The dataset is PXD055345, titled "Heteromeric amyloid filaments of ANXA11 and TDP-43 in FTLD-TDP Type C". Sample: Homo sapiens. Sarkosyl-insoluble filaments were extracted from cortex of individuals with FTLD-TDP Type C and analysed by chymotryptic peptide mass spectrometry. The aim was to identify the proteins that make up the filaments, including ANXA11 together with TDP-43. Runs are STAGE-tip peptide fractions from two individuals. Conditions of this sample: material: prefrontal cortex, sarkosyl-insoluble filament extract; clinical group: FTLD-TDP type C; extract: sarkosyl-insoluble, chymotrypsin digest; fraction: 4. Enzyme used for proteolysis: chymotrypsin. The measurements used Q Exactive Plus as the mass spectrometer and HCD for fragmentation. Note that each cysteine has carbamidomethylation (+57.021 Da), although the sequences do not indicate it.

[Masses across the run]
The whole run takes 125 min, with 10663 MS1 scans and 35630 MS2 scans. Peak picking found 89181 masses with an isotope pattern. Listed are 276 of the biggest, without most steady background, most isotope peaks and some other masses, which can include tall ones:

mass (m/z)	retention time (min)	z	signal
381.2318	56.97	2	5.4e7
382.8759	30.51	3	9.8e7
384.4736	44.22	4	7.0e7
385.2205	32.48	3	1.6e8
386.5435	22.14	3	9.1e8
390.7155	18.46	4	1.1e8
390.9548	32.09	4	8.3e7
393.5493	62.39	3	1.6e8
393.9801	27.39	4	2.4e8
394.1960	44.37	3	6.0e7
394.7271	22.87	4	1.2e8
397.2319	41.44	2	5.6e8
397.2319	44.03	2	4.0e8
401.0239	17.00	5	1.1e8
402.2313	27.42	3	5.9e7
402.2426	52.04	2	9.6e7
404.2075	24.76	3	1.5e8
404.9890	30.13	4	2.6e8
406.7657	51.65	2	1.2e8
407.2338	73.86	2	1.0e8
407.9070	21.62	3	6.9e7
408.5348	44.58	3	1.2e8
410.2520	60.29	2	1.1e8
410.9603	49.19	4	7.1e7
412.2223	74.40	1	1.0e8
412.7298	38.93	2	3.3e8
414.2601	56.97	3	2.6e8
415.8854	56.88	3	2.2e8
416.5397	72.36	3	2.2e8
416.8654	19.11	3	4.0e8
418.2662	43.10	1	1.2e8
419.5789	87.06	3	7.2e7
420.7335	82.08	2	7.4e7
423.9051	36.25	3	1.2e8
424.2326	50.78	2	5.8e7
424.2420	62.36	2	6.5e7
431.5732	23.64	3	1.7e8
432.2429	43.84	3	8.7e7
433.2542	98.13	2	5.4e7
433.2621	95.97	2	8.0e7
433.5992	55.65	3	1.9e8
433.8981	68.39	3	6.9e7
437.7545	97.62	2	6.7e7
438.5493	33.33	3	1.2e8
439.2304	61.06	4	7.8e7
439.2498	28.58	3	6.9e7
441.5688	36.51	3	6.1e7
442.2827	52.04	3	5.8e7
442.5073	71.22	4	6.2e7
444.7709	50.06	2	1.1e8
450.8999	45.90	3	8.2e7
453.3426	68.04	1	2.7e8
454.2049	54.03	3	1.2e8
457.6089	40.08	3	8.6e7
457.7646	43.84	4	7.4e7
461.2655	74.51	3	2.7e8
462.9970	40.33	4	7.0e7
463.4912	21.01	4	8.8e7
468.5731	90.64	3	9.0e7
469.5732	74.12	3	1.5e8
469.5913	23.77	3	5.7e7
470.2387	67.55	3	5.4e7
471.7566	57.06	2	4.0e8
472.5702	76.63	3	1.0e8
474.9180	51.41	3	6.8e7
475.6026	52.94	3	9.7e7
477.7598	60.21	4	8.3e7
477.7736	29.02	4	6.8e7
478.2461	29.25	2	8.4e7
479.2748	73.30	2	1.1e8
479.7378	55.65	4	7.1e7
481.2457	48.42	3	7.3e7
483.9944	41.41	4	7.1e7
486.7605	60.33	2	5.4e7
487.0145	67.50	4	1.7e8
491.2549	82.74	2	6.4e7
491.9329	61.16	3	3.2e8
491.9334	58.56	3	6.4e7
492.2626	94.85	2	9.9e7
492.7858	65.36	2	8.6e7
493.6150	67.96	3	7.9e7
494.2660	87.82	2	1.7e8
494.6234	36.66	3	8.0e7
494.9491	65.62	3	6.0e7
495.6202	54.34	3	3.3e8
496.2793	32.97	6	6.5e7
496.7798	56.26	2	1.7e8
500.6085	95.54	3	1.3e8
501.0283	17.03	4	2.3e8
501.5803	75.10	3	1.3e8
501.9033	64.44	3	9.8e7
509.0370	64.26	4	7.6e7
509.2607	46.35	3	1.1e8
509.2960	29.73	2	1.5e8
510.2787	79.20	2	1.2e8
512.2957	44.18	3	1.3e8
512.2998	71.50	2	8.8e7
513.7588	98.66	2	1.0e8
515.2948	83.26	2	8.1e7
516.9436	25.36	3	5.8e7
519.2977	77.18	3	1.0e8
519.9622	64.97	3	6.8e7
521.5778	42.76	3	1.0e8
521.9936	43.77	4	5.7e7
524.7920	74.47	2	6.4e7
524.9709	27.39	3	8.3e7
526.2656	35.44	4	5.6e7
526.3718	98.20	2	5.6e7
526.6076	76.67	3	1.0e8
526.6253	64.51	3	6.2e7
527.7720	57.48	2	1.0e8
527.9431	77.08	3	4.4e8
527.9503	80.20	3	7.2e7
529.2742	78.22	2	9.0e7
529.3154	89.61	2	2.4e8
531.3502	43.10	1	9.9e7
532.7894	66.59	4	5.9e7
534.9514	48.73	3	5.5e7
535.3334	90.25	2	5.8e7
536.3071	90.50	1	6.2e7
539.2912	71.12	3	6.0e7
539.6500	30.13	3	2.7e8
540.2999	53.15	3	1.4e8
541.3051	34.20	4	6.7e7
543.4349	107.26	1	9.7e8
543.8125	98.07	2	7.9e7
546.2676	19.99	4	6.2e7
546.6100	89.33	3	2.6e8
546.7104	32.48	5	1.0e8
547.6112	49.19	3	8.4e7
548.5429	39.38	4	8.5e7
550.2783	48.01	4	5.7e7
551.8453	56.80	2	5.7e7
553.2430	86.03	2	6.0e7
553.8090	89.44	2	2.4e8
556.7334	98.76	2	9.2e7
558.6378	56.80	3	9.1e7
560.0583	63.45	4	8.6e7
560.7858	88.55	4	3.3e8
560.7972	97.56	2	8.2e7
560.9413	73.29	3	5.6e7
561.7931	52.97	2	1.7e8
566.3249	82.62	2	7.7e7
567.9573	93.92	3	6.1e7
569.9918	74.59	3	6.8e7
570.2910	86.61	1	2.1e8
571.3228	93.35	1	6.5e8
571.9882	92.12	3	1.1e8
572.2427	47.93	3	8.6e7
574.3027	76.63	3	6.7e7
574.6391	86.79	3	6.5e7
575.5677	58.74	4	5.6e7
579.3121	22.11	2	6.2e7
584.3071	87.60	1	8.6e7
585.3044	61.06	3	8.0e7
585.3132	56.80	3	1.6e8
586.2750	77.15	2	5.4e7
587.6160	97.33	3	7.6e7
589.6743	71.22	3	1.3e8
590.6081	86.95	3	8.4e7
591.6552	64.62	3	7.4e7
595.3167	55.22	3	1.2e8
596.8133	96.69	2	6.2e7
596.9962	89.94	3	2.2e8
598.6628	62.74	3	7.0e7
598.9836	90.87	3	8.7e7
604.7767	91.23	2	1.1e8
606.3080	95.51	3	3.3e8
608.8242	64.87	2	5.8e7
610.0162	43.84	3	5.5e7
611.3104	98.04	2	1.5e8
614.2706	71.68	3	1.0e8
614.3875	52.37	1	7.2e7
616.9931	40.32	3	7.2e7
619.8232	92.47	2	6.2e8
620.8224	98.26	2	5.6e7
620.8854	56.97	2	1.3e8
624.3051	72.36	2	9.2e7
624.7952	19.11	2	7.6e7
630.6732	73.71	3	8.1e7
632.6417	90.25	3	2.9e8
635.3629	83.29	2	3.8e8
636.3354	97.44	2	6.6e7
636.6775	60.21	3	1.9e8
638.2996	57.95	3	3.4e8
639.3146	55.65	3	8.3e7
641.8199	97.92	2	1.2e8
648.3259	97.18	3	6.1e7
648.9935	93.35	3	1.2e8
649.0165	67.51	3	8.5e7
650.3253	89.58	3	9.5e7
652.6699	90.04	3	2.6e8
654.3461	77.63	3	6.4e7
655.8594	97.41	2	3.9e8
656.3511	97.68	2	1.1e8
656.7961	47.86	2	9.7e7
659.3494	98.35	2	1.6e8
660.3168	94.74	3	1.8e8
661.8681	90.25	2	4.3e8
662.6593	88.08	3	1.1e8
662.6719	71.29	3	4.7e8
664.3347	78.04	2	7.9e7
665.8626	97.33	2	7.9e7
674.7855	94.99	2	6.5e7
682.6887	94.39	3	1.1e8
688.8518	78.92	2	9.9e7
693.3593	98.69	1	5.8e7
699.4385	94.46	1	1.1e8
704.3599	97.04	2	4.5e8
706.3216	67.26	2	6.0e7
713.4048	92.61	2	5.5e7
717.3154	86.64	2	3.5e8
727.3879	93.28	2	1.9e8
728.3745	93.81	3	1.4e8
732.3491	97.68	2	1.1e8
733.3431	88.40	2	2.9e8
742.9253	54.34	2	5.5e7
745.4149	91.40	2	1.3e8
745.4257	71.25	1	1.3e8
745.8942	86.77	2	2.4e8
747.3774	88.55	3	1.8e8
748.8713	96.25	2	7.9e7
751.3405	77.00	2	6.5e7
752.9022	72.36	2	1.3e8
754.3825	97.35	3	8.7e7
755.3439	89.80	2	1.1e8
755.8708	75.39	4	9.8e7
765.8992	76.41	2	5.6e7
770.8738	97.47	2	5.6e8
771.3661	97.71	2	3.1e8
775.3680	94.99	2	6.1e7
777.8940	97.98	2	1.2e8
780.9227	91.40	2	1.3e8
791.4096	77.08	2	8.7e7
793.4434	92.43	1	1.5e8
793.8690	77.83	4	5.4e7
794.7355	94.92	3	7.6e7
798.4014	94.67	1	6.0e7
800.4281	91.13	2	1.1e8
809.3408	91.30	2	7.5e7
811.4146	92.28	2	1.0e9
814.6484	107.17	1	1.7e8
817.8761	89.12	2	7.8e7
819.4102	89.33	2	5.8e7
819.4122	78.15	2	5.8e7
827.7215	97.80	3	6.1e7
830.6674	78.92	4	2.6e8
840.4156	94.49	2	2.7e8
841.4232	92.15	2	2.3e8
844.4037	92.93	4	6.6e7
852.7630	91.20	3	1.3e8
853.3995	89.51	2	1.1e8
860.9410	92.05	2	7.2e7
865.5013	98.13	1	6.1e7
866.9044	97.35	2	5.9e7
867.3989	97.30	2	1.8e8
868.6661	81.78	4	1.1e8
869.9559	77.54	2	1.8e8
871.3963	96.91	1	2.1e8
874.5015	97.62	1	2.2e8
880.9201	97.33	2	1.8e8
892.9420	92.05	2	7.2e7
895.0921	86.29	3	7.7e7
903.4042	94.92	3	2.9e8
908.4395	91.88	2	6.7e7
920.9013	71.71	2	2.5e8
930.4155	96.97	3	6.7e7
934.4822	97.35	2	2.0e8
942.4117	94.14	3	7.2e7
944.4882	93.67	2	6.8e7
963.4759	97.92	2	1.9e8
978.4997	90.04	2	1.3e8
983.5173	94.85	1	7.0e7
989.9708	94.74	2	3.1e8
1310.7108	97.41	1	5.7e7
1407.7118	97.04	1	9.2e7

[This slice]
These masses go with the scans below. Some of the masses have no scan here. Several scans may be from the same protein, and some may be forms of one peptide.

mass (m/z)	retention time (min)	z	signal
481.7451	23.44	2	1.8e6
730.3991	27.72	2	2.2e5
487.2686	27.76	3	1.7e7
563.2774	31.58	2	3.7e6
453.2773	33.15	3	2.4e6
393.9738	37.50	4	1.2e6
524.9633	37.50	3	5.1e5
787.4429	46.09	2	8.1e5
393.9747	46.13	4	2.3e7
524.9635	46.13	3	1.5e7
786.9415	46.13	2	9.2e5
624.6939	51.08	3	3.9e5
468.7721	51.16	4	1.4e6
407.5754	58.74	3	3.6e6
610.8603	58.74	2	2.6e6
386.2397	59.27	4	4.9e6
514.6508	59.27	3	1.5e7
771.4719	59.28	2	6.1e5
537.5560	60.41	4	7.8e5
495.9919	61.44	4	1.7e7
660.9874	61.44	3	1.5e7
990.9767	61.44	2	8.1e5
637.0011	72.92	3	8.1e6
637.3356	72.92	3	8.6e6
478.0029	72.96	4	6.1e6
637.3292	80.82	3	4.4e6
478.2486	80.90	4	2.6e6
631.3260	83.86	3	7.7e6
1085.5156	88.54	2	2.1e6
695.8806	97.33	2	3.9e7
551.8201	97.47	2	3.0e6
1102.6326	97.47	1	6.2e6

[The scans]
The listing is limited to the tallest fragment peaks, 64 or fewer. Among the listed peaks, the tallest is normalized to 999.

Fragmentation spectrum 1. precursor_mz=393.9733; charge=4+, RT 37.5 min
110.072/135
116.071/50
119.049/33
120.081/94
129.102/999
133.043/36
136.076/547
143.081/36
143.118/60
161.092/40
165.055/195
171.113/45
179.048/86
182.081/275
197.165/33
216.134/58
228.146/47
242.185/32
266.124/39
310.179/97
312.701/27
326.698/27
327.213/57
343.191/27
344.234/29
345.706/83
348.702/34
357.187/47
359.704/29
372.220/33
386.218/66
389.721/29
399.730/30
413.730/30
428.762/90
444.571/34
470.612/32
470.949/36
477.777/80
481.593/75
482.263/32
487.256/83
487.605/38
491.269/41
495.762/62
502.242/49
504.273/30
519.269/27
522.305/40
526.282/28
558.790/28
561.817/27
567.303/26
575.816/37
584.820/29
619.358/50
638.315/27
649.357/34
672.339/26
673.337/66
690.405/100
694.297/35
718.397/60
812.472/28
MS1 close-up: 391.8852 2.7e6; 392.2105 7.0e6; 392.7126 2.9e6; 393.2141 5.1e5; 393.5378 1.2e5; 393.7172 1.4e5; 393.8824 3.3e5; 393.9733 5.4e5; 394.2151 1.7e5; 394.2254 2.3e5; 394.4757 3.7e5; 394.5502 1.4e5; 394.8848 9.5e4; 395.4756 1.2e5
Candidate peptides: {"KSKLLDHDNVKYL": "99%"}
Matched peaks: [(110.072, "imm H"), (136.076, "imm Y"), (216.134, "b2"), (310.179, "y5-NH3^2"), (344.234, "b3"), (389.721, "parent-NH3^4"), (482.263, "y12^3"), (502.242, "y8^2"), (526.282, "b9^2"), (558.790, "y9^2"), (567.303, "b10-NH3^2"), (575.816, "b10^2")]

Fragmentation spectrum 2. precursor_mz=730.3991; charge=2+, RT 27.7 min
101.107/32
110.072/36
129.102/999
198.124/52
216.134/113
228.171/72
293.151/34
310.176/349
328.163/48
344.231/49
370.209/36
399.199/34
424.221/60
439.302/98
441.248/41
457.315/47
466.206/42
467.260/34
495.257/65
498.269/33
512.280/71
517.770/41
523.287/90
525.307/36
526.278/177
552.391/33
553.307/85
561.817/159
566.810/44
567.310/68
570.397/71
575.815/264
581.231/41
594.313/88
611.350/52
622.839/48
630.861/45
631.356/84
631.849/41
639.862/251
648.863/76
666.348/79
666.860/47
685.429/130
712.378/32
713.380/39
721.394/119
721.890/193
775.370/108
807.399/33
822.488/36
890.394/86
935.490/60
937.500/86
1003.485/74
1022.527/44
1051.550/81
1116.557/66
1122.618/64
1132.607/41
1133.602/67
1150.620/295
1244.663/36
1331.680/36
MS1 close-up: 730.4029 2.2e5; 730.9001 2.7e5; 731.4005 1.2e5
Against scan 1, the neutral mass is about 113.08 Da lighter. The peaks in common include that scan's b2, b3, b9^2 and b10^2.
Candidate peptides: {"KSKLLDHDNVKY": "99%"}
Matched peaks: [(101.107, "a1"), (110.072, "imm H"), (198.124, "b2-H2O"), (216.134, "b2"), (228.171, "int. VK"), (293.151, "y2-NH3"), (310.176, "y2"), (344.231, "b3"), (439.302, "b4-H2O"), (457.315, "b4"), (466.206, "int. HDNV"), (517.770, "b9-NH3^2"), (523.287, "y4"), (526.278, "b9^2"), (552.391, "b5-H2O"), (566.810, "b10-H2O^2"), (567.310, "b10-NH3^2"), (570.397, "b5"), (575.815, "b10^2"), (622.839, "y10^2"), (630.861, "b11-H2O^2"), (631.356, "b11-NH3^2"), (639.862, "b11^2"), (666.348, "y11^2"), (685.429, "b6"), (721.394, "parent-H2O^2"), (721.890, "parent-NH3^2"), (775.370, "y6"), (822.488, "b7"), (890.394, "y7"), (937.500, "b8"), (1003.485, "y8"), (1051.550, "b9"), (1116.557, "y9"), (1132.607, "b10-H2O"), (1133.602, "b10-NH3"), (1150.620, "b10"), (1244.663, "y10"), (1331.680, "y11")]

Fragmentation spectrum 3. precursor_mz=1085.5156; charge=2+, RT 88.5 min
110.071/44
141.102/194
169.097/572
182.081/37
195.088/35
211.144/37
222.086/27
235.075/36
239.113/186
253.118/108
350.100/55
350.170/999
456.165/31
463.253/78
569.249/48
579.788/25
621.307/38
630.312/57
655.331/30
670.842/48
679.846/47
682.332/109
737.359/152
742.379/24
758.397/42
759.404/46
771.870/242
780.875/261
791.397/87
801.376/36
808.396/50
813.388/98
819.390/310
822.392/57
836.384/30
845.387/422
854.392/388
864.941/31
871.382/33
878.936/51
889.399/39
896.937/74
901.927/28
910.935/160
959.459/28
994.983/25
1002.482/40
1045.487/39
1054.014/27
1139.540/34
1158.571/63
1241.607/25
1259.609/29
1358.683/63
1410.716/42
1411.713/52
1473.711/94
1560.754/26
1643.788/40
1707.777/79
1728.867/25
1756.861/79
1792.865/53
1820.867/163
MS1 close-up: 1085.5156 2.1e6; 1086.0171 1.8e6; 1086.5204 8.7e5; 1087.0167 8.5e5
Candidate peptides: {"THGCILHPELTVDSM[Oxidation]IPAY": "99%"}
Matched peaks: [(110.071, "imm H"), (141.102, "int. PA-CO"), (169.097, "int. PA"), (182.081, "y1"), (195.088, "int. HG"), (211.144, "int. IP"), (235.075, "int. SM[Oxidation]"), (239.113, "b2"), (253.118, "y2"), (350.100, "int. DSM[Oxidation]"), (350.170, "y3"), (456.165, "b4"), (463.253, "y4"), (569.249, "b5"), (579.788, "b10^2"), (621.307, "b11-H2O^2"), (630.312, "b11^2"), (655.331, "int. PELTVD"), (670.842, "b12-H2O^2"), (679.846, "b12^2"), (682.332, "b6"), (737.359, "b13^2"), (771.870, "b14-H2O^2"), (780.875, "b14^2"), (791.397, "a7"), (801.376, "b7-H2O"), (819.390, "b7"), (845.387, "b15-H2O^2"), (854.392, "b15^2"), (901.927, "b16-H2O^2"), (910.935, "b16^2"), (959.459, "b17^2"), (994.983, "b18^2"), (1045.487, "b9"), (1158.571, "b10"), (1241.607, "b11-H2O"), (1259.609, "b11"), (1358.683, "b12"), (1473.711, "b13"), (1560.754, "b14"), (1643.788, "b15-CH4SO"), (1707.777, "b15"), (1756.861, "b16-CH4SO"), (1792.865, "a16"), (1820.867, "b16")]

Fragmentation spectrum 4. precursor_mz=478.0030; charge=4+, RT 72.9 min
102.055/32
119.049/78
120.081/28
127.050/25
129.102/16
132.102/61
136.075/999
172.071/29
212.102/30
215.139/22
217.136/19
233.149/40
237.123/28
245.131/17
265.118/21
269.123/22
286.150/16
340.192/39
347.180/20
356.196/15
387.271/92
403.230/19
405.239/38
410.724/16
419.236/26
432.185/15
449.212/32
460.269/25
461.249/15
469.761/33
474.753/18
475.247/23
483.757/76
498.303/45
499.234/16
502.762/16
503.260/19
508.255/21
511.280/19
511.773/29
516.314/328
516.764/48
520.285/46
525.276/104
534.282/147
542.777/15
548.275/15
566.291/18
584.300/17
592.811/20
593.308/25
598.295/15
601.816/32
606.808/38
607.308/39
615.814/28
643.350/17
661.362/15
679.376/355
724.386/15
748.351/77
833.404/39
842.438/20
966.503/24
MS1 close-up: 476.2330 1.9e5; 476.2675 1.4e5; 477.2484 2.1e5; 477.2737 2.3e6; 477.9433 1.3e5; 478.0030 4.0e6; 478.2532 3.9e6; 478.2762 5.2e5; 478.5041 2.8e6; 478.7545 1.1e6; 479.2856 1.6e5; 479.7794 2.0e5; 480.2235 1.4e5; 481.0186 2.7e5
Candidate peptides: {"GNGKRPNLETYYERVL": "99%"}
Matched peaks: [(102.055, "imm E"), (132.102, "y1"), (136.075, "imm Y"), (172.071, "b2"), (212.102, "int. PN"), (237.123, "int. TY-CO"), (265.118, "int. TY"), (286.150, "int. ER"), (340.192, "y5^2"), (387.271, "y3"), (410.724, "b8-NH3^2"), (419.236, "b8^2"), (449.212, "int. YER"), (474.753, "b9-H2O^2"), (475.247, "b9-NH3^2"), (483.757, "b9^2"), (498.303, "y4-H2O"), (516.314, "y4"), (525.276, "b10-H2O^2"), (534.282, "b10^2"), (584.300, "y9-H2O^2"), (593.308, "y9^2"), (606.808, "b11-H2O^2"), (607.308, "b11-H2O^2 isotope"), (615.814, "b11^2"), (661.362, "y5-H2O"), (679.376, "y5"), (724.386, "b7"), (842.438, "y6"), (966.503, "b9")]

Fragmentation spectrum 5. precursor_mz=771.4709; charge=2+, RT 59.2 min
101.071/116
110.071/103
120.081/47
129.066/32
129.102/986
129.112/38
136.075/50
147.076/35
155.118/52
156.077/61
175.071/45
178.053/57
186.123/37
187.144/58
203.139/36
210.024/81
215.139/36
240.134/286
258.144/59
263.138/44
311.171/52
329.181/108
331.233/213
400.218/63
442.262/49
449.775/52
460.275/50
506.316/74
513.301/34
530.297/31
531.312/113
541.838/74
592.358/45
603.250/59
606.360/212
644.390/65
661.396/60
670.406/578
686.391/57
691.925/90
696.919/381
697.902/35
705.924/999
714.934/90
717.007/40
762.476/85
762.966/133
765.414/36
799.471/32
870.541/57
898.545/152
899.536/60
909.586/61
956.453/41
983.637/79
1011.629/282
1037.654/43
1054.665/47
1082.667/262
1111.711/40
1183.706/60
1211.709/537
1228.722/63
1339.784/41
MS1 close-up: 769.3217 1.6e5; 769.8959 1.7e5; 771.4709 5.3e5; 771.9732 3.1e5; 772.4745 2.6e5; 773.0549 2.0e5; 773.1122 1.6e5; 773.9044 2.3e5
Candidate peptides: {"SSQKVRLVIAEKAL": "99%"}
Matched peaks: [(101.071, "imm Q"), (129.112, "imm R"), (147.076, "a2"), (175.071, "b2"), (203.139, "y2"), (240.134, "int. EK-H2O"), (258.144, "int. EK"), (311.171, "int. AEK-H2O"), (329.181, "int. AEK"), (331.233, "y3"), (400.218, "int. AEKA"), (442.262, "y4-H2O"), (449.775, "b8^2"), (460.275, "y4"), (506.316, "b9^2"), (513.301, "y5-H2O"), (530.297, "b5"), (531.312, "y5"), (541.838, "b10^2"), (606.360, "b11^2"), (644.390, "y6"), (661.396, "b12-H2O^2"), (670.406, "b12^2"), (686.391, "b6"), (696.919, "b13-H2O^2"), (705.924, "b13^2"), (762.476, "parent-H2O^2"), (762.966, "parent-NH3^2"), (799.471, "b7"), (898.545, "b8"), (983.637, "a9"), (1011.629, "b9"), (1054.665, "a10"), (1082.667, "b10"), (1111.711, "y10"), (1183.706, "a11"), (1211.709, "b11")]

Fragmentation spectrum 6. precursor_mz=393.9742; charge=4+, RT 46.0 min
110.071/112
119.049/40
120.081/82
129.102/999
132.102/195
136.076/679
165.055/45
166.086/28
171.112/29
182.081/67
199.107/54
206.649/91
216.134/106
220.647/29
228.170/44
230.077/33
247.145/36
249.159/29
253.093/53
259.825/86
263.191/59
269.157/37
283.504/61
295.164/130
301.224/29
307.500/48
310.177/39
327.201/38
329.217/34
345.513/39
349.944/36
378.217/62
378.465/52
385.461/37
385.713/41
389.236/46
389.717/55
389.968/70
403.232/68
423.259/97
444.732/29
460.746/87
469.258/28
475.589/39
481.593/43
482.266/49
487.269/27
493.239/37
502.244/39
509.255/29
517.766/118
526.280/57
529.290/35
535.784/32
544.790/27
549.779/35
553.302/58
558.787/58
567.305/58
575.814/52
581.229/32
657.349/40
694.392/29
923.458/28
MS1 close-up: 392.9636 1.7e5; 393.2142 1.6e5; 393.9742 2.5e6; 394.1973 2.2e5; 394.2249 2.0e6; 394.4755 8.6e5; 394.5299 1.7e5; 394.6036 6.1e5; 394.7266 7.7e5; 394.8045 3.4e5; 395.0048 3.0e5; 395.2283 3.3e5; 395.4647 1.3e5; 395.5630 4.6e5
Same precursor as scan 1, but 9 min later. Recurring here: scan 1's b2, b9^2, b10^2, y8^2, y9^2 and y12^3.
Candidate peptides: {"KSKLLDHDNVKYL": "99%"}
Matched peaks: [(110.071, "imm H"), (132.102, "y1"), (136.076, "imm Y"), (199.107, "b2-NH3"), (216.134, "b2"), (220.647, "b4-NH3^2"), (228.170, "int. VK"), (230.077, "int. DN"), (253.093, "int. DH"), (295.164, "y2"), (310.177, "y5-NH3^2"), (327.201, "b3-NH3"), (329.217, "int. SKL"), (389.717, "parent-NH3^4"), (389.968, "parent-NH3^4 isotope"), (403.232, "b7-NH3^2"), (423.259, "y3"), (444.732, "y7^2"), (460.746, "b8-NH3^2"), (469.258, "b8^2"), (482.266, "y12^3"), (493.239, "y8-H2O^2"), (502.244, "y8^2"), (517.766, "b9-NH3^2"), (526.280, "b9^2"), (549.779, "y9-H2O^2"), (558.787, "y9^2"), (567.305, "b10-NH3^2"), (575.814, "b10^2")]

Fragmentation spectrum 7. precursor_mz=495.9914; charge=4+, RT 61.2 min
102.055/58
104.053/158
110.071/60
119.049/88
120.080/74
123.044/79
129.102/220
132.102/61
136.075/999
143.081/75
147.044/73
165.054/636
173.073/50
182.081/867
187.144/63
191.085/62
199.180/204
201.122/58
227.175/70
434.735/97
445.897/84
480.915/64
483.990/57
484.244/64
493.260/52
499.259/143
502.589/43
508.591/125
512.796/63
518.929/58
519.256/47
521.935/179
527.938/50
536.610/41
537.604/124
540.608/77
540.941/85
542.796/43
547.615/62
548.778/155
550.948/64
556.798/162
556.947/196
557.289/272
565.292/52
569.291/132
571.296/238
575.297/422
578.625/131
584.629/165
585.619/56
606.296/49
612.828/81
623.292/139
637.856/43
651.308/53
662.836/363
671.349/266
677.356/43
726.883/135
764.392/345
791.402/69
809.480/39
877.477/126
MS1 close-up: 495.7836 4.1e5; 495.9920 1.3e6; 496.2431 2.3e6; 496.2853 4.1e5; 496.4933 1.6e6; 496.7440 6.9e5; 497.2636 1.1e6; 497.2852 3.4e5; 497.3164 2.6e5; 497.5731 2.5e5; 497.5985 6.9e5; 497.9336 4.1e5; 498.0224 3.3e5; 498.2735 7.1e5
Candidate peptides: {"LDERTPRLMPDKESMY": "99%"}
Matched peaks: [(102.055, "imm E"), (104.053, "imm M"), (136.075, "imm Y"), (182.081, "y1"), (201.122, "a2"), (434.735, "b7^2"), (527.938, "b13^3"), (556.798, "b9^2"), (556.947, "b14^3"), (623.292, "y15^3"), (662.836, "b11^2"), (726.883, "b12^2"), (791.402, "b13^2")]

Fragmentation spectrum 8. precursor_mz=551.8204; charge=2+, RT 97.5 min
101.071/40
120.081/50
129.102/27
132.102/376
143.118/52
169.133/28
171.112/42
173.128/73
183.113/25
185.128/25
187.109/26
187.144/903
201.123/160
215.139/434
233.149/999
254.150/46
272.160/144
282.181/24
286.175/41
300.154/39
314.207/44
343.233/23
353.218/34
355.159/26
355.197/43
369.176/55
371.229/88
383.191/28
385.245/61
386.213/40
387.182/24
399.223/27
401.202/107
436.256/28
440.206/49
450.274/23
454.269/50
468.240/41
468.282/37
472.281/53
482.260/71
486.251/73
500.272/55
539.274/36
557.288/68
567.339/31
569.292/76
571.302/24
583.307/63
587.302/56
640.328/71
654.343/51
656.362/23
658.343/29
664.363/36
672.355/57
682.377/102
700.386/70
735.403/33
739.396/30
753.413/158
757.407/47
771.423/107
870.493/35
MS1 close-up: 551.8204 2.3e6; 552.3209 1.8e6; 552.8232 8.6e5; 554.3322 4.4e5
Candidate peptides: {"TLADVSLAVTL": "99%"}
Matched peaks: [(132.102, "y1"), (143.118, "int. AV-CO"), (171.112, "int. AV"), (173.128, "int. SL-CO"), (183.113, "int. SL-H2O"), (185.128, "int. LA"), (187.109, "int. VS"), (187.144, "a2"), (201.123, "int. SL"), (215.139, "b2"), (233.149, "y2"), (254.150, "int. SLA-H2O"), (272.160, "int. SLA"), (286.175, "b3"), (300.154, "int. LAD"), (314.207, "y3-H2O"), (371.229, "int. VSLA"), (383.191, "b4-H2O"), (385.245, "y4-H2O"), (399.223, "int. LADV"), (401.202, "b4"), (482.260, "b5-H2O"), (500.272, "b5"), (569.292, "b6-H2O"), (587.302, "b6"), (682.377, "b7-H2O"), (700.386, "b7"), (753.413, "b8-H2O"), (771.423, "b8"), (870.493, "b9")]

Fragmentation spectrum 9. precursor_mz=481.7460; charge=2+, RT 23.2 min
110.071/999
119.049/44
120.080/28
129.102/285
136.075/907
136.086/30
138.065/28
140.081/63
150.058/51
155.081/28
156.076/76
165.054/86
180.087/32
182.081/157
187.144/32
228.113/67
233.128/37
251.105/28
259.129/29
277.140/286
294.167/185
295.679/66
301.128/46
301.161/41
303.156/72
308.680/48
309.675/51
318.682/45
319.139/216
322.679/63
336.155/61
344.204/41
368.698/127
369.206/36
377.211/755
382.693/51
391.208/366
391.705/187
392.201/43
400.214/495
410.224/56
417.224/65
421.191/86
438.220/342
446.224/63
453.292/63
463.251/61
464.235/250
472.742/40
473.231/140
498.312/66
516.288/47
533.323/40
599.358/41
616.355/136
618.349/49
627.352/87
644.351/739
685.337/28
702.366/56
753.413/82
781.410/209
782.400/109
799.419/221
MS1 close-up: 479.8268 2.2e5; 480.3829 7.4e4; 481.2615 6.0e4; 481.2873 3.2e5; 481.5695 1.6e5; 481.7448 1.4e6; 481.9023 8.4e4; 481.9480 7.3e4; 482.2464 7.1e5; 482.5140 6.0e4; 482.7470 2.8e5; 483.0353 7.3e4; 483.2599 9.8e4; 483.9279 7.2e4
Candidate peptides: {"YPRVQHY": "99%"}
Matched peaks: [(110.071, "imm H"), (136.075, "imm Y"), (182.081, "y1"), (233.128, "a2"), (301.128, "y2-H2O"), (319.139, "y2"), (322.679, "b5^2"), (382.693, "b6-NH3^2"), (391.208, "b6^2"), (400.214, "y6^2"), (417.224, "b3"), (472.742, "parent-H2O^2"), (473.231, "parent-NH3^2"), (516.288, "b4"), (616.355, "a5"), (618.349, "int. PRVQH"), (644.351, "b5"), (685.337, "y5-NH3"), (702.366, "y5"), (753.413, "a6"), (781.410, "b6"), (782.400, "y6-NH3"), (799.419, "y6")]

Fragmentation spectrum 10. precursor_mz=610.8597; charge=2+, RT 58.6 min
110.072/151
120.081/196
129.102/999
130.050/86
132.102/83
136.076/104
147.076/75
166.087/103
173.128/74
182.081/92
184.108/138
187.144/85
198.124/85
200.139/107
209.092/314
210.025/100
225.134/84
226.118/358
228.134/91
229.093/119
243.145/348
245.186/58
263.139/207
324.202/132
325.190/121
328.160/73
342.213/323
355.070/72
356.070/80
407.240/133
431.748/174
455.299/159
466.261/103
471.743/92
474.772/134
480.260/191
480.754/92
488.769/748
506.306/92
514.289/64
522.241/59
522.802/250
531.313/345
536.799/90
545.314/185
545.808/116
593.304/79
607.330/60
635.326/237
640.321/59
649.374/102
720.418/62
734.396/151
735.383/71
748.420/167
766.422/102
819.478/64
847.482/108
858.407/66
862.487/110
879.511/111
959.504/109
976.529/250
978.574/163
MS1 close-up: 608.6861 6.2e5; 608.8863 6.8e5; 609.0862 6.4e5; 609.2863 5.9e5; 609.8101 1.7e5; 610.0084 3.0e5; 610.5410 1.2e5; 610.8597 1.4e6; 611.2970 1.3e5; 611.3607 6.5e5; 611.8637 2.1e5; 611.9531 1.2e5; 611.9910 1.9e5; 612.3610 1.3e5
Candidate peptides: {"NKVLGHVNNIL": "99%"}
Matched peaks: [(110.072, "imm H"), (132.102, "y1"), (200.139, "int. NI-CO"), (225.134, "b2-H2O"), (226.118, "b2-NH3"), (228.134, "int. NI"), (229.093, "int. NN"), (243.145, "b2"), (245.186, "y2"), (324.202, "b3-H2O"), (325.190, "b6^2"), (328.160, "int. VNN"), (342.213, "b3"), (407.240, "int. VLGH"), (431.748, "b8^2"), (455.299, "b4"), (480.260, "b9-NH3^2"), (488.769, "b9^2"), (536.799, "b10-NH3^2"), (545.314, "b10^2"), (649.374, "b6"), (766.422, "y7"), (862.487, "b8"), (879.511, "y8"), (959.504, "b9-NH3"), (976.529, "b9"), (978.574, "y9")]

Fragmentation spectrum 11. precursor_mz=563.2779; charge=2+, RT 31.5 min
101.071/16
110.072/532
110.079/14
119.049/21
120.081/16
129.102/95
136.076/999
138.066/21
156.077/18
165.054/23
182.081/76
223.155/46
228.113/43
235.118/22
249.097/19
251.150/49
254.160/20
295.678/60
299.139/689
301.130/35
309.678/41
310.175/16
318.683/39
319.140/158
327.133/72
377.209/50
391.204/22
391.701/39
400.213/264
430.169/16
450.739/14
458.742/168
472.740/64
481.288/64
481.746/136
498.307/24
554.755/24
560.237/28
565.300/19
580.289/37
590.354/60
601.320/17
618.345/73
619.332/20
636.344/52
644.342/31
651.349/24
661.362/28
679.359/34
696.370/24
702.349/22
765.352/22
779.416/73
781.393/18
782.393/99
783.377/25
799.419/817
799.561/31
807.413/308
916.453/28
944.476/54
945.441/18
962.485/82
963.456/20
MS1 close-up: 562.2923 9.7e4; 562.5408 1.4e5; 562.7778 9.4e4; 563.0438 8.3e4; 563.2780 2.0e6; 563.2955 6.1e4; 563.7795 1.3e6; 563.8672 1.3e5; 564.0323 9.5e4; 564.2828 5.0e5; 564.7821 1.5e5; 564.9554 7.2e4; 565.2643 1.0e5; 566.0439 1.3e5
Relative to scan 9, the neutral mass is about 163.06 Da heavier. Shared peaks include scan 9's y1, y2, y6 and y6^2. Shifted by that mass, divided by the ion's charge: that scan's b3 to 580.289 (b4 here), b4 to 679.359 (b5 here), b5 to 807.413 (b6 here), b6 to 944.476 (b7 here), b6^2 to 472.740 (b7^2 here).
Candidate peptides: {"YYPRVQHY": "99%"}
Matched peaks: [(101.071, "imm Q"), (110.072, "imm H"), (136.076, "imm Y"), (182.081, "y1"), (254.160, "int. PR"), (299.139, "a2"), (301.130, "y2-H2O"), (319.140, "y2"), (327.133, "b2"), (391.701, "y6-NH3^2"), (400.213, "y6^2"), (430.169, "y3-NH3"), (472.740, "b7^2"), (481.288, "int. PRVQ"), (481.746, "y7^2"), (580.289, "b4"), (618.345, "int. PRVQH"), (679.359, "b5"), (779.416, "a6"), (782.393, "y6-NH3"), (799.419, "y6"), (807.413, "b6"), (944.476, "b7"), (962.485, "y7")]

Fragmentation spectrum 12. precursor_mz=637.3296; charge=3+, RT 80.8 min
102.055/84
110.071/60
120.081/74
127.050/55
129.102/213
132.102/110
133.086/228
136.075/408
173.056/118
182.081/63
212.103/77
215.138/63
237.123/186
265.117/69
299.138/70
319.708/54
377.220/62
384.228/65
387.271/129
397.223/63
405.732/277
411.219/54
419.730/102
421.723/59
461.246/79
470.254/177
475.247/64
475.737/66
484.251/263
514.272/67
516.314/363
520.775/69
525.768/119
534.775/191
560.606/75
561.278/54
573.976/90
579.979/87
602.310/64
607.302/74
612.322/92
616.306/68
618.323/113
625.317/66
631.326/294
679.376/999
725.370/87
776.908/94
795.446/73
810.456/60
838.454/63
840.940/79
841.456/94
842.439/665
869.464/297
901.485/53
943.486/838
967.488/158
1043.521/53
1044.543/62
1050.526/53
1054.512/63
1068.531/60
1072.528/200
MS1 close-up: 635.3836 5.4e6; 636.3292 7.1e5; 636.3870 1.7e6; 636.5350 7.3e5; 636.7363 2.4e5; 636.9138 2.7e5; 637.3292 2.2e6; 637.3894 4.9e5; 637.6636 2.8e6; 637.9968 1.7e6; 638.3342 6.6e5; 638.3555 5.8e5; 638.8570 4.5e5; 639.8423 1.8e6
Against scan 4, this peptide measures about 0.98 Da heavier. Recurring here: that scan's y1, y3, y4, y5 and y6. Moved by the same mass, divided by the ion's charge: that scan's b2 to 173.056, b7 to 725.370, b8^2 to 419.730, b9 to 967.488, b9^2 to 484.251.
Candidate peptides: {"GN[Deamidated]GKRPNLETYYERVL": "98%"}
Matched peaks: [(102.055, "imm E"), (132.102, "y1"), (136.075, "imm Y"), (173.056, "b2"), (212.103, "int. PN"), (237.123, "int. TY-CO"), (265.117, "int. TY"), (387.271, "y3"), (411.219, "b8-NH3^2"), (419.730, "b8^2"), (421.723, "y6^2"), (475.247, "b9-H2O^2"), (475.737, "b9-NH3^2"), (484.251, "b9^2"), (514.272, "b5"), (516.314, "y4"), (525.768, "b10-H2O^2"), (534.775, "b10^2"), (579.979, "y14^3"), (607.302, "b11-H2O^2"), (616.306, "b11^2"), (618.323, "y15^3"), (631.326, "parent-H2O^3"), (679.376, "y5"), (725.370, "b7"), (776.908, "y12^2"), (810.456, "a8"), (838.454, "b8"), (842.439, "y6"), (869.464, "y14^2"), (943.486, "y7"), (967.488, "b9"), (1050.526, "b10-H2O"), (1054.512, "y8-H2O"), (1072.528, "y8")]

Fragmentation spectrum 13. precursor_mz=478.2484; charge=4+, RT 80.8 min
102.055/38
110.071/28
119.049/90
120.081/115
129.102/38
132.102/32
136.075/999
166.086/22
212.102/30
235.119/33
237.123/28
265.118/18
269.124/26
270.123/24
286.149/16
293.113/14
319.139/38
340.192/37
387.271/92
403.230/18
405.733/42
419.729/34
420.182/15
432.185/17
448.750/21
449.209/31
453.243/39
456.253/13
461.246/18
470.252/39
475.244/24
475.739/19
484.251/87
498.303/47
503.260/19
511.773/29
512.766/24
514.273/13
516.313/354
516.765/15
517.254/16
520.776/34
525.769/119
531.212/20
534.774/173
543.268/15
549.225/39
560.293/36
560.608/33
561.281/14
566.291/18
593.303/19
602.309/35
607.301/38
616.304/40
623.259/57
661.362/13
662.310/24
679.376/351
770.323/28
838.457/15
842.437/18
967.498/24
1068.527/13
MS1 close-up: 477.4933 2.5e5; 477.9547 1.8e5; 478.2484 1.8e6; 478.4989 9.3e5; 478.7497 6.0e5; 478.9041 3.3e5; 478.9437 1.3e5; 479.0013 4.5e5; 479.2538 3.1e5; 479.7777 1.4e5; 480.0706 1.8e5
Same neutral mass as scan 12, in a different charge state and at about the same time. Shared peaks include scan 12's b9^2, b10^2, b11^2, y1, y3, y4, y5 and y6.
Candidate peptides: {"GN[Deamidated]GKRPNLETYYERVL": "95%"}
Matched peaks: [(102.055, "imm E"), (132.102, "y1"), (136.075, "imm Y"), (212.102, "int. PN"), (237.123, "int. TY-CO"), (265.118, "int. TY"), (286.149, "int. ER"), (293.113, "int. YE"), (340.192, "y5^2"), (387.271, "y3"), (419.729, "b8^2"), (475.244, "b9-H2O^2"), (475.739, "b9-NH3^2"), (484.251, "b9^2"), (498.303, "y4-H2O"), (514.273, "b5"), (516.313, "y4"), (525.769, "b10-H2O^2"), (534.774, "b10^2"), (560.608, "b14^3"), (607.301, "b11-H2O^2"), (616.304, "b11^2"), (661.362, "y5-H2O"), (679.376, "y5"), (838.457, "b8"), (842.437, "y6"), (967.498, "b9")]

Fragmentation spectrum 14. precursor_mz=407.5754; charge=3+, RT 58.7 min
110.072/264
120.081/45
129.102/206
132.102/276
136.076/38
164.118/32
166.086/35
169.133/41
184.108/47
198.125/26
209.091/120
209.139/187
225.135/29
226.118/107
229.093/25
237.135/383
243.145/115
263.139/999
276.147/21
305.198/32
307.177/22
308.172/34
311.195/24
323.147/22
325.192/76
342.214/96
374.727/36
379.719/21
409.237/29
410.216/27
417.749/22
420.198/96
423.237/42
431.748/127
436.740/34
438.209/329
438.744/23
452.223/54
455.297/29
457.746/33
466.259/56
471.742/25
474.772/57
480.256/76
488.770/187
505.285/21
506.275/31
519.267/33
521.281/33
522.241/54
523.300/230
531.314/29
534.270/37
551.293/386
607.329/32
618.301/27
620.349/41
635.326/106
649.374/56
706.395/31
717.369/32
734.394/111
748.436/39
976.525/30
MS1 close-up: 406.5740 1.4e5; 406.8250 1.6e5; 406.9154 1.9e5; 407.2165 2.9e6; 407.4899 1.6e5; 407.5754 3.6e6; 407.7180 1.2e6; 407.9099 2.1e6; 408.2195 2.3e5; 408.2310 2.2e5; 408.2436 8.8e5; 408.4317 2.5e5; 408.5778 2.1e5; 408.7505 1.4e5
The same neutral mass as scan 10, in a different charge state and at about the same time. The peaks in common include scan 10's b3, b4, b6, b6^2, b8^2, b9, b9^2 and y1.
Candidate peptides: {"NKVLGHVNNIL": "99%"}
Matched peaks: [(110.072, "imm H"), (132.102, "y1"), (225.135, "b2-H2O"), (226.118, "b2-NH3"), (243.145, "b2"), (308.172, "int. LGH"), (325.192, "b6^2"), (342.214, "b3"), (374.727, "b7^2"), (423.237, "b8-NH3^2"), (431.748, "b8^2"), (455.297, "b4"), (480.256, "b9-NH3^2"), (488.770, "b9^2"), (649.374, "b6"), (976.525, "b9")]

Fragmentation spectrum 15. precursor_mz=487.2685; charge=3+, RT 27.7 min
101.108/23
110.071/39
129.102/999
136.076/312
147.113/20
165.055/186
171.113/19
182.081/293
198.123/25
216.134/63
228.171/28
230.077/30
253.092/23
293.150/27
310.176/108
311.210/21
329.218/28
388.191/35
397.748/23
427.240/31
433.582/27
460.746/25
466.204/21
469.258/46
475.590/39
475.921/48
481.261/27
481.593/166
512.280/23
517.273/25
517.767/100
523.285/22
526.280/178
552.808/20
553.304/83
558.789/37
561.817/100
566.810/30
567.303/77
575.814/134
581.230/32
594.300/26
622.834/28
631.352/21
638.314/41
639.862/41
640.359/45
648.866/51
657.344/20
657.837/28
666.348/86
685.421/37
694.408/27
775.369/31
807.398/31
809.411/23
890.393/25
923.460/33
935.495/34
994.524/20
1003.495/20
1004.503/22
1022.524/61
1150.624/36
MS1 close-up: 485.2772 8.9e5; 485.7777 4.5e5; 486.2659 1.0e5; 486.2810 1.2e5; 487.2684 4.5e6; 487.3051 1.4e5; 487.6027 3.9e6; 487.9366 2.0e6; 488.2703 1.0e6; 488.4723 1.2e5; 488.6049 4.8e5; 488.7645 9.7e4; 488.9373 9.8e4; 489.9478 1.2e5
Same neutral mass as scan 2, in a different charge state and at about the same time. The peaks in common include that scan's b10^2, b11^2, y2, y4, y6, y7, y10^2 and y11^2.
Candidate peptides: {"KSKLLDHDNVKY": "99%"}
Matched peaks: [(101.108, "a1"), (110.071, "imm H"), (136.076, "imm Y"), (182.081, "y1"), (198.123, "b2-H2O"), (216.134, "b2"), (228.171, "int. VK"), (230.077, "int. DN"), (253.092, "int. DH"), (293.150, "y2-NH3"), (310.176, "y2"), (311.210, "int. SKL-H2O"), (329.218, "int. SKL"), (388.191, "y6^2"), (460.746, "b8-NH3^2"), (466.204, "int. HDNV"), (469.258, "b8^2"), (481.261, "parent-H2O^3"), (481.593, "parent-NH3^3"), (517.273, "b9-H2O^2"), (517.767, "b9-NH3^2"), (523.285, "y4"), (526.280, "b9^2"), (558.789, "y9^2"), (566.810, "b10-H2O^2"), (567.303, "b10-NH3^2"), (575.814, "b10^2"), (622.834, "y10^2"), (631.352, "b11-NH3^2"), (638.314, "y5"), (639.862, "b11^2"), (640.359, "b11^2 isotope"), (657.344, "y11-H2O^2"), (657.837, "y11-NH3^2"), (666.348, "y11^2"), (685.421, "b6"), (775.369, "y6"), (890.393, "y7"), (1150.624, "b10")]

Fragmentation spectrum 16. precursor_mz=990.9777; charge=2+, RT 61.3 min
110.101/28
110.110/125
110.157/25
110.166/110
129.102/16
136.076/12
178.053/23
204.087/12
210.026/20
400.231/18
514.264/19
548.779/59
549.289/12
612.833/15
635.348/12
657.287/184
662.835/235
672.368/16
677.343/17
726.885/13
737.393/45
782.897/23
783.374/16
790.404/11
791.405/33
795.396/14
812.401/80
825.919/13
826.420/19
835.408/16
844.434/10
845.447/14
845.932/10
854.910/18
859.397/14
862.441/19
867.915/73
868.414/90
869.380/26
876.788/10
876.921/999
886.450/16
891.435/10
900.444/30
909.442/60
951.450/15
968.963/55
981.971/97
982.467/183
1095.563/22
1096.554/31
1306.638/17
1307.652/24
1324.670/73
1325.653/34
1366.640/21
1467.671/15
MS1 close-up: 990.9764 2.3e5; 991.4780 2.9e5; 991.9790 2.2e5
The same neutral mass as scan 7, at another charge and at about the same time. The peaks in common include scan 7's b11^2, b12^2 and b13^2.
Candidate peptides: {"LDERTPRLMPDKESMY": "99%"}
Matched peaks: [(136.076, "imm Y"), (514.264, "b4"), (657.287, "y5"), (662.835, "b11^2"), (726.885, "b12^2"), (782.897, "b13-NH3^2"), (791.405, "b13^2"), (812.401, "y13^2"), (825.919, "b14-H2O^2"), (826.420, "b14-NH3^2"), (867.915, "y14-H2O^2"), (868.414, "y14-NH3^2"), (869.380, "y7"), (876.921, "y14^2"), (891.435, "b15-H2O^2"), (900.444, "b15^2"), (981.971, "parent-H2O^2"), (982.467, "parent-NH3^2"), (1095.563, "b9-NH3"), (1306.638, "b11-H2O"), (1307.652, "b11-NH3"), (1324.670, "b11"), (1366.640, "y11"), (1467.671, "y12")]

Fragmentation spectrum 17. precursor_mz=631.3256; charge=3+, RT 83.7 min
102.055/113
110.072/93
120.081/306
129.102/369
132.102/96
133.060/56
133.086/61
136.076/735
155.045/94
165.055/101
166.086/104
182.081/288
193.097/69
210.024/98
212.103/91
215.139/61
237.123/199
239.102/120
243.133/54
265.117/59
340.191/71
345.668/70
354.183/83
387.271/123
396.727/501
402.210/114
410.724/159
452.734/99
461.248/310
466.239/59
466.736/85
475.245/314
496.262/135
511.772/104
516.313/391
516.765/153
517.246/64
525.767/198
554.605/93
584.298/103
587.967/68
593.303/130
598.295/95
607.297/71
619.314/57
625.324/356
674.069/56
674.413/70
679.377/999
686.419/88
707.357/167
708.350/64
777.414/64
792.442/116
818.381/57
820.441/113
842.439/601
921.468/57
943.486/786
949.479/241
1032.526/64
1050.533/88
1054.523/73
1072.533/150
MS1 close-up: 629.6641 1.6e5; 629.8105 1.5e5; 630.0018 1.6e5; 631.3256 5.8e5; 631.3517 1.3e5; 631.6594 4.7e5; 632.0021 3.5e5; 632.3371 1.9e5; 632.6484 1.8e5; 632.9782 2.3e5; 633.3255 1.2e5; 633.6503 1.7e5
Compared with scan 4, this peptide measures about 17.03 Da lighter. Recurring here: scan 4's y1, y3, y4, y5, y5^2 and y6. Moved by the same mass, divided by the ion's charge: that scan's b2 to 155.045, b7 to 707.357, b8^2 to 410.724, b9 to 949.479, b9^2 to 475.245.
Candidate peptides: {"GN[Ammonia-loss]GKRPNLETYYERVL": "65%", "GNGKRPN[Ammonia-loss]LETYYERVL": "5%", "something unlisted": "30%"}
Matched peaks for the leading candidate: [(102.055, "imm E"), (132.102, "y1"), (136.076, "imm Y"), (155.045, "b2"), (212.103, "int. PN"), (215.139, "int. LE-CO"), (237.123, "int. TY-CO"), (243.133, "int. LE"), (265.117, "int. TY"), (340.191, "y5^2"), (345.668, "b7-NH3^2"), (354.183, "b7^2"), (387.271, "y3"), (402.210, "b8-NH3^2"), (410.724, "b8^2"), (466.239, "b9-H2O^2"), (466.736, "b9-NH3^2"), (475.245, "b9^2"), (496.262, "b5"), (516.313, "y4"), (516.765, "b10-H2O^2"), (525.767, "b10^2"), (598.295, "b11-H2O^2"), (607.297, "b11^2"), (625.324, "parent-H2O^3"), (679.377, "y5"), (707.357, "b7"), (792.442, "a8"), (820.441, "b8"), (842.439, "y6"), (943.486, "y7"), (949.479, "b9"), (1032.526, "b10-H2O"), (1050.533, "b10"), (1054.523, "y8-H2O"), (1072.533, "y8")]

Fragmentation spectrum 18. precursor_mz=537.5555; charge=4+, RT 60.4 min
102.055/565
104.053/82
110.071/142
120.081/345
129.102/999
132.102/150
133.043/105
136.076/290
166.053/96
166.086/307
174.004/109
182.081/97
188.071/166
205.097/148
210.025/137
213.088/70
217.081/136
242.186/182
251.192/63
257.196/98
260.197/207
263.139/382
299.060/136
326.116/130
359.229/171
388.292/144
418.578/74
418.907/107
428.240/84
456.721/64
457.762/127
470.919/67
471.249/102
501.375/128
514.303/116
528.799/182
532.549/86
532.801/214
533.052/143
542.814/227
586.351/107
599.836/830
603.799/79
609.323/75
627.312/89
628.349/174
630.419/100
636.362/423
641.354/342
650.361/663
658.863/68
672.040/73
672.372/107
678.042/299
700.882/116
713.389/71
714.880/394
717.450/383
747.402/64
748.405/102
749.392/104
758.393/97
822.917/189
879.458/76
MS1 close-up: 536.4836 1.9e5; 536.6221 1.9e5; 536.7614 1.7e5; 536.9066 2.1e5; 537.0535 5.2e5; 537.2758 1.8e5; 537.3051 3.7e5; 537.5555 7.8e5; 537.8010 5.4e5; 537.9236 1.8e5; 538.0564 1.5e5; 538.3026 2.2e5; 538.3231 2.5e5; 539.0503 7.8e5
Candidate peptides: {"ATTRIRSQIGNTESELKKL at M+2": "99%"}
Matched peaks: [(102.055, "imm E"), (132.102, "y1"), (217.081, "int. ES"), (242.186, "y2-H2O"), (251.192, "y4^2"), (257.196, "int. KK"), (260.197, "y2"), (359.229, "y6^2"), (388.292, "y3"), (457.762, "b8^2"), (501.375, "y4"), (514.303, "b9^2"), (532.549, "parent-H2O^4"), (532.801, "parent-NH3^4"), (533.052, "parent-NH3^4 isotope"), (542.814, "b10^2"), (599.836, "b11^2"), (630.419, "y5"), (641.354, "b12-H2O^2"), (650.361, "b12^2"), (672.040, "b18^3"), (672.372, "b18^3 isotope"), (714.880, "b13^2"), (717.450, "y6"), (749.392, "b14-H2O^2"), (758.393, "b14^2"), (822.917, "b15^2"), (879.458, "b16^2")]

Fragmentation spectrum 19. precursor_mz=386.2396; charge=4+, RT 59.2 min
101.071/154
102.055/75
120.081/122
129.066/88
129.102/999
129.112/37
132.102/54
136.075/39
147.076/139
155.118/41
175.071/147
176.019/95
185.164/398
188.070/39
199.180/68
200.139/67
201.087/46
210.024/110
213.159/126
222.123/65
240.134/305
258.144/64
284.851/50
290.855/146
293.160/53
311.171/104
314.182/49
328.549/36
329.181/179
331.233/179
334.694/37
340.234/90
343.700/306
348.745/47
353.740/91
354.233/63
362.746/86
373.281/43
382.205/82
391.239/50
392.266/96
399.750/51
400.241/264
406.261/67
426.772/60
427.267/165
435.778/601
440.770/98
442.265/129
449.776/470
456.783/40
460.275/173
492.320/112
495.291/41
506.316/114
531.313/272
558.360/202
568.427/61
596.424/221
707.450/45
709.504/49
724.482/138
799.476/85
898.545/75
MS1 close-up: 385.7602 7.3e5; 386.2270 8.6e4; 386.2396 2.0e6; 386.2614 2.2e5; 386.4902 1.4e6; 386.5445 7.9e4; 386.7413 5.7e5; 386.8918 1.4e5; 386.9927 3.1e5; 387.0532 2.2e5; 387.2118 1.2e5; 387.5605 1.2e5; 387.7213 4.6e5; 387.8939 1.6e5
The same neutral mass as scan 5, in a different charge state and at about the same time. Shared peaks include that scan's b2, b7, b8, b8^2, b9^2, y3, y4 and y5.
Candidate peptides: {"SSQKVRLVIAEKAL": "99%"}
Matched peaks: [(101.071, "imm Q"), (102.055, "imm E"), (129.112, "imm R"), (132.102, "y1"), (147.076, "a2"), (175.071, "b2"), (311.171, "int. AEK-H2O"), (329.181, "int. AEK"), (331.233, "y3"), (334.694, "b6-H2O^2"), (343.700, "b6^2"), (391.239, "b7-H2O^2"), (400.241, "b7^2"), (440.770, "b8-H2O^2"), (442.265, "y4-H2O"), (449.776, "b8^2"), (460.275, "y4"), (506.316, "b9^2"), (531.313, "y5"), (799.476, "b7"), (898.545, "b8")]

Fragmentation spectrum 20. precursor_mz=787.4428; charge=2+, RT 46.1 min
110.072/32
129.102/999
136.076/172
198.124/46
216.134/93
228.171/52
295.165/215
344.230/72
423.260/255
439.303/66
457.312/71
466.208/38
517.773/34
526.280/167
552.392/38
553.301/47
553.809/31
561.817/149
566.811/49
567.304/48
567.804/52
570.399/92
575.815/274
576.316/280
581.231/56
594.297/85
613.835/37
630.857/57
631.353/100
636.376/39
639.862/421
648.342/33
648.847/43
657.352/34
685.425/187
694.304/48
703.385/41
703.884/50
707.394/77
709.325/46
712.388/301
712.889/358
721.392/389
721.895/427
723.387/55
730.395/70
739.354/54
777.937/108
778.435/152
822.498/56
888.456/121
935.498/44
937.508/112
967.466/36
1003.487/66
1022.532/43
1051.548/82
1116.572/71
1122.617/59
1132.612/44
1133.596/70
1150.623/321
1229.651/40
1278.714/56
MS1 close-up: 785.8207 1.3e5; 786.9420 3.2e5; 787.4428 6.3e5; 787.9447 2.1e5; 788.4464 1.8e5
Candidate peptides: {"KSKLLDHDNVKYL at M+1": "99%"}
Matched peaks: [(110.072, "imm H"), (136.076, "imm Y"), (198.124, "b2-H2O"), (216.134, "b2"), (228.171, "int. VK"), (295.165, "y2"), (344.230, "b3"), (423.260, "y3"), (439.303, "b4-H2O"), (457.312, "b4"), (517.773, "b9-NH3^2"), (526.280, "b9^2"), (552.392, "b5-H2O"), (566.811, "b10-H2O^2"), (567.304, "b10-NH3^2"), (567.804, "b10-NH3^2 isotope"), (570.399, "b5"), (575.815, "b10^2"), (576.316, "b10^2 isotope"), (630.857, "b11-H2O^2"), (631.353, "b11-NH3^2"), (636.376, "y5"), (639.862, "b11^2"), (685.425, "b6"), (712.388, "b12-H2O^2"), (712.889, "b12-NH3^2"), (721.392, "b12^2"), (721.895, "b12^2 isotope"), (777.937, "parent-H2O^2"), (778.435, "parent-NH3^2"), (888.456, "y7"), (937.508, "b8"), (1003.487, "y8"), (1051.548, "b9"), (1116.572, "y9"), (1132.612, "b10-H2O"), (1133.596, "b10-NH3"), (1150.623, "b10"), (1229.651, "y10"), (1278.714, "b11")]

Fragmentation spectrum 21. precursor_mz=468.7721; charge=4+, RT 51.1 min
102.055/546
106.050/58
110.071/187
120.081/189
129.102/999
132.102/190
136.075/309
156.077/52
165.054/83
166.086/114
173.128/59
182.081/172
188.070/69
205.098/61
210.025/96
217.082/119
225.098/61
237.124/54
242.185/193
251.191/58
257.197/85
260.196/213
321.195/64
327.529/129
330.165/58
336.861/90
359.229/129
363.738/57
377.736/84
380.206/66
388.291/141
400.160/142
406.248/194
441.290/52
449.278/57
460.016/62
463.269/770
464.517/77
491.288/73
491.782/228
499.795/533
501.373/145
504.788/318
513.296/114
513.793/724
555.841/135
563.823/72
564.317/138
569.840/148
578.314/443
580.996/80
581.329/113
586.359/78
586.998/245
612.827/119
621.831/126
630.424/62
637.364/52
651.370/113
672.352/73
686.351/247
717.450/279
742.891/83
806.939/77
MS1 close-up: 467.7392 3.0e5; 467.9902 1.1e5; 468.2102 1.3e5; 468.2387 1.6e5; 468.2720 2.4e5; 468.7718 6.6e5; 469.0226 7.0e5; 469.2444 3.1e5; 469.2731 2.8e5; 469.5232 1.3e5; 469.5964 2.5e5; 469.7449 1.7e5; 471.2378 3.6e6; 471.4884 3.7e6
Candidate peptides: {"RIRSQIGNTESELKKL": "99%"}
Matched peaks: [(102.055, "imm E"), (132.102, "y1"), (217.082, "int. ES"), (242.185, "y2-H2O"), (251.191, "y4^2"), (257.197, "int. KK"), (260.196, "y2"), (321.195, "b5^2"), (330.165, "int. SEL"), (359.229, "y6^2"), (377.736, "b6^2"), (388.291, "y3"), (406.248, "b7^2"), (463.269, "b8^2"), (464.517, "parent-NH3^4"), (501.373, "y4"), (504.788, "b9-H2O^2"), (513.793, "b9^2"), (578.314, "b10^2"), (580.996, "b15^3"), (581.329, "b15^3 isotope"), (612.827, "b11-H2O^2"), (621.831, "b11^2"), (686.351, "b12^2"), (717.450, "y6"), (742.891, "b13^2"), (806.939, "b14^2")]

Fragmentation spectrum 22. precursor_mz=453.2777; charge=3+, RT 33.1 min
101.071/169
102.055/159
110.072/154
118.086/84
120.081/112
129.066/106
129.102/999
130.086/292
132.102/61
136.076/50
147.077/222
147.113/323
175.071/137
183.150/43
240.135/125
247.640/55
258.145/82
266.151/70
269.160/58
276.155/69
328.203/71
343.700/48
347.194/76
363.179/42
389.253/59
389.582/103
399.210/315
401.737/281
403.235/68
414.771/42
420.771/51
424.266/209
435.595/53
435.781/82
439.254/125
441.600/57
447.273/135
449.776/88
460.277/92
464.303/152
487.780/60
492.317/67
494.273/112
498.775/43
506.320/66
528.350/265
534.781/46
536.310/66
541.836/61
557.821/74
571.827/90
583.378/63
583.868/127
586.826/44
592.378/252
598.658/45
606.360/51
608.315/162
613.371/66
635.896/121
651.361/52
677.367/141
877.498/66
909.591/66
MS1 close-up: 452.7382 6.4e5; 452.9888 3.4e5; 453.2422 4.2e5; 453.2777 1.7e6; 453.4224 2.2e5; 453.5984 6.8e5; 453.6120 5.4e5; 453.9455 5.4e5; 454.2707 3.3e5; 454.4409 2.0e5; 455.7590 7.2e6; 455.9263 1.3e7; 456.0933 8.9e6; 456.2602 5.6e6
Relative to scan 5, the neutral mass is about 184.12 Da lighter. The peaks in common include scan 5's b2, b8^2, b9^2, b10^2 and b11^2. Shifted by that mass: that scan's y3 to 147.113 (y1 here), y4 to 276.155 (y2 here), y5 to 347.194 (y3 here), y6 to 460.277 (y4 here).
Candidate peptides: {"SSQKVRLVIAEK": "99%"}
Matched peaks: [(101.071, "imm Q"), (102.055, "imm E"), (129.102, "y1-H2O"), (130.086, "y1-NH3"), (147.077, "a2"), (147.113, "y1"), (175.071, "b2"), (258.145, "y2-H2O"), (276.155, "y2"), (328.203, "y6-NH3^2"), (343.700, "b6^2"), (347.194, "y3"), (414.771, "y7^2"), (424.266, "y11^3"), (447.273, "parent-H2O^3"), (449.776, "b8^2"), (460.277, "y4"), (464.303, "y8^2"), (506.320, "b9^2"), (528.350, "y9^2"), (541.836, "b10^2"), (583.378, "y10-H2O^2"), (583.868, "y10-NH3^2"), (592.378, "y10^2"), (606.360, "b11^2"), (635.896, "y11^2"), (909.591, "y8-H2O")]

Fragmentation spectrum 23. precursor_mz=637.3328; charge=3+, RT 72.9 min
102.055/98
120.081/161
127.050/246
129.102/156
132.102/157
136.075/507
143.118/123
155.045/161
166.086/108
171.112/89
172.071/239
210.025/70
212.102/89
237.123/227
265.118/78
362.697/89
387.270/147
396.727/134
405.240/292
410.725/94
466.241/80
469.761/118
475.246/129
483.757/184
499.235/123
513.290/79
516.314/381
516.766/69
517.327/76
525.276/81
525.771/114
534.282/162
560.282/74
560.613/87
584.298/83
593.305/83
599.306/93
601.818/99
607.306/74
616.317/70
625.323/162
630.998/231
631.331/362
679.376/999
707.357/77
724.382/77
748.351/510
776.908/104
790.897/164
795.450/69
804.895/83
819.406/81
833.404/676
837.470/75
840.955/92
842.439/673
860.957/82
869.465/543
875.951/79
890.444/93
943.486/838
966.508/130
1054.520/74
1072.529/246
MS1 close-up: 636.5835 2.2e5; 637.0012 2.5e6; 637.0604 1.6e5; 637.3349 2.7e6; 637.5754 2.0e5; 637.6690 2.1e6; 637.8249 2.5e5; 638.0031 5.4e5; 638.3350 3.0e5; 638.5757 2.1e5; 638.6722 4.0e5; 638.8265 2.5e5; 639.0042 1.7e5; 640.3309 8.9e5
Candidate peptides: {"GNGKRPNLETYYERVL at M+1": "99%"}
Matched peaks: [(102.055, "imm E"), (132.102, "y1"), (136.075, "imm Y"), (155.045, "b2-NH3"), (172.071, "b2"), (212.102, "int. PN"), (237.123, "int. TY-CO"), (265.118, "int. TY"), (362.697, "b7^2"), (387.270, "y3"), (410.725, "b8-NH3^2"), (475.246, "b9-NH3^2"), (483.757, "b9^2"), (513.290, "b5"), (516.314, "y4"), (525.276, "b10-H2O^2"), (525.771, "b10-NH3^2"), (534.282, "b10^2"), (584.298, "y9-H2O^2"), (593.305, "y9^2"), (607.306, "b11-NH3^2"), (630.998, "parent-H2O^3"), (631.331, "parent-NH3^3"), (679.376, "y5"), (707.357, "b7-NH3"), (724.382, "b7"), (776.908, "y12^2"), (837.470, "b8"), (840.955, "y13^2"), (842.439, "y6"), (860.957, "y14-NH3^2"), (869.465, "y14^2"), (943.486, "y7"), (966.508, "b9"), (1054.520, "y8-H2O"), (1072.529, "y8")]

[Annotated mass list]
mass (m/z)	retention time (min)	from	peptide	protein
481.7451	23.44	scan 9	YPRVQHY	GDAP1
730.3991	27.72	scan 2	KSKLLDHDNVKY	GDAP1
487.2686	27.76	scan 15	KSKLLDHDNVKY	GDAP1
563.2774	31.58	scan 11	YYPRVQHY	GDAP1
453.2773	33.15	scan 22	SSQKVRLVIAEK	GDAP1 (or a close relative)
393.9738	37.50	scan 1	KSKLLDHDNVKYL	GDAP1
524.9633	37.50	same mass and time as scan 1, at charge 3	KSKLLDHDNVKYL	GDAP1
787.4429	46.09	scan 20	KSKLLDHDNVKYL at M+1	GDAP1
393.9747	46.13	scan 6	KSKLLDHDNVKYL	GDAP1
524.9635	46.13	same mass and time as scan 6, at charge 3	KSKLLDHDNVKYL	GDAP1
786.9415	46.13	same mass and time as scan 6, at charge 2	KSKLLDHDNVKYL	GDAP1
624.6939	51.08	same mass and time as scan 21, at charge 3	RIRSQIGNTESELKKL	GDAP1
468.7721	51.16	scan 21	RIRSQIGNTESELKKL	GDAP1
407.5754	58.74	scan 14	NKVLGHVNNIL	GDAP1
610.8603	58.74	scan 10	NKVLGHVNNIL	GDAP1
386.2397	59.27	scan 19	SSQKVRLVIAEKAL	GDAP1
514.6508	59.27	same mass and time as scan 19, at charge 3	SSQKVRLVIAEKAL	GDAP1
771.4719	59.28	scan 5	SSQKVRLVIAEKAL	GDAP1
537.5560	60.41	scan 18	ATTRIRSQIGNTESELKKL at M+2	GDAP1
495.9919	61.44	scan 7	LDERTPRLMPDKESMY	GDAP1
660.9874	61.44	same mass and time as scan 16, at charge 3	LDERTPRLMPDKESMY	GDAP1
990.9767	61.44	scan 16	LDERTPRLMPDKESMY	GDAP1
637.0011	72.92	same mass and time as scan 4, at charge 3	GNGKRPNLETYYERVL	GDAP1
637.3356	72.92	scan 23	GNGKRPNLETYYERVL at M+1	GDAP1
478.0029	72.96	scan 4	GNGKRPNLETYYERVL	GDAP1
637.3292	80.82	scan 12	GN[Deamidated]GKRPNLETYYERVL	GDAP1
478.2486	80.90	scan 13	GN[Deamidated]GKRPNLETYYERVL	GDAP1
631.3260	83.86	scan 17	GN[Ammonia-loss]GKRPNLETYYERVL (uncertain)	GDAP1, if the peptide is right
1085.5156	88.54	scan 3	THGCILHPELTVDSM[Oxidation]IPAY	GDAP1
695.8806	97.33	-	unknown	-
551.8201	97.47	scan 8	TLADVSLAVTL	GDAP1
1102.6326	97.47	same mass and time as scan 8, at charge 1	TLADVSLAVTL	GDAP1

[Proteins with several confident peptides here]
- Scans 1, 2, 3, 4, 5, 6, 7, 8, 9, 10, 11, 12, 13, 14, 15, 16, 18, 19, 20, 21, 22 and 23: 13 peptides of Ganglioside-induced differentiation-associated protein 1 (GDAP1, Q8TB36). These scans cover residues 36-49, 102-124, 137-174, 193-205, 245-255, 269-284 and 290-300 of its 358 residues. 1 of the peptides could also come from a close relative. Scan 17 may belong here too.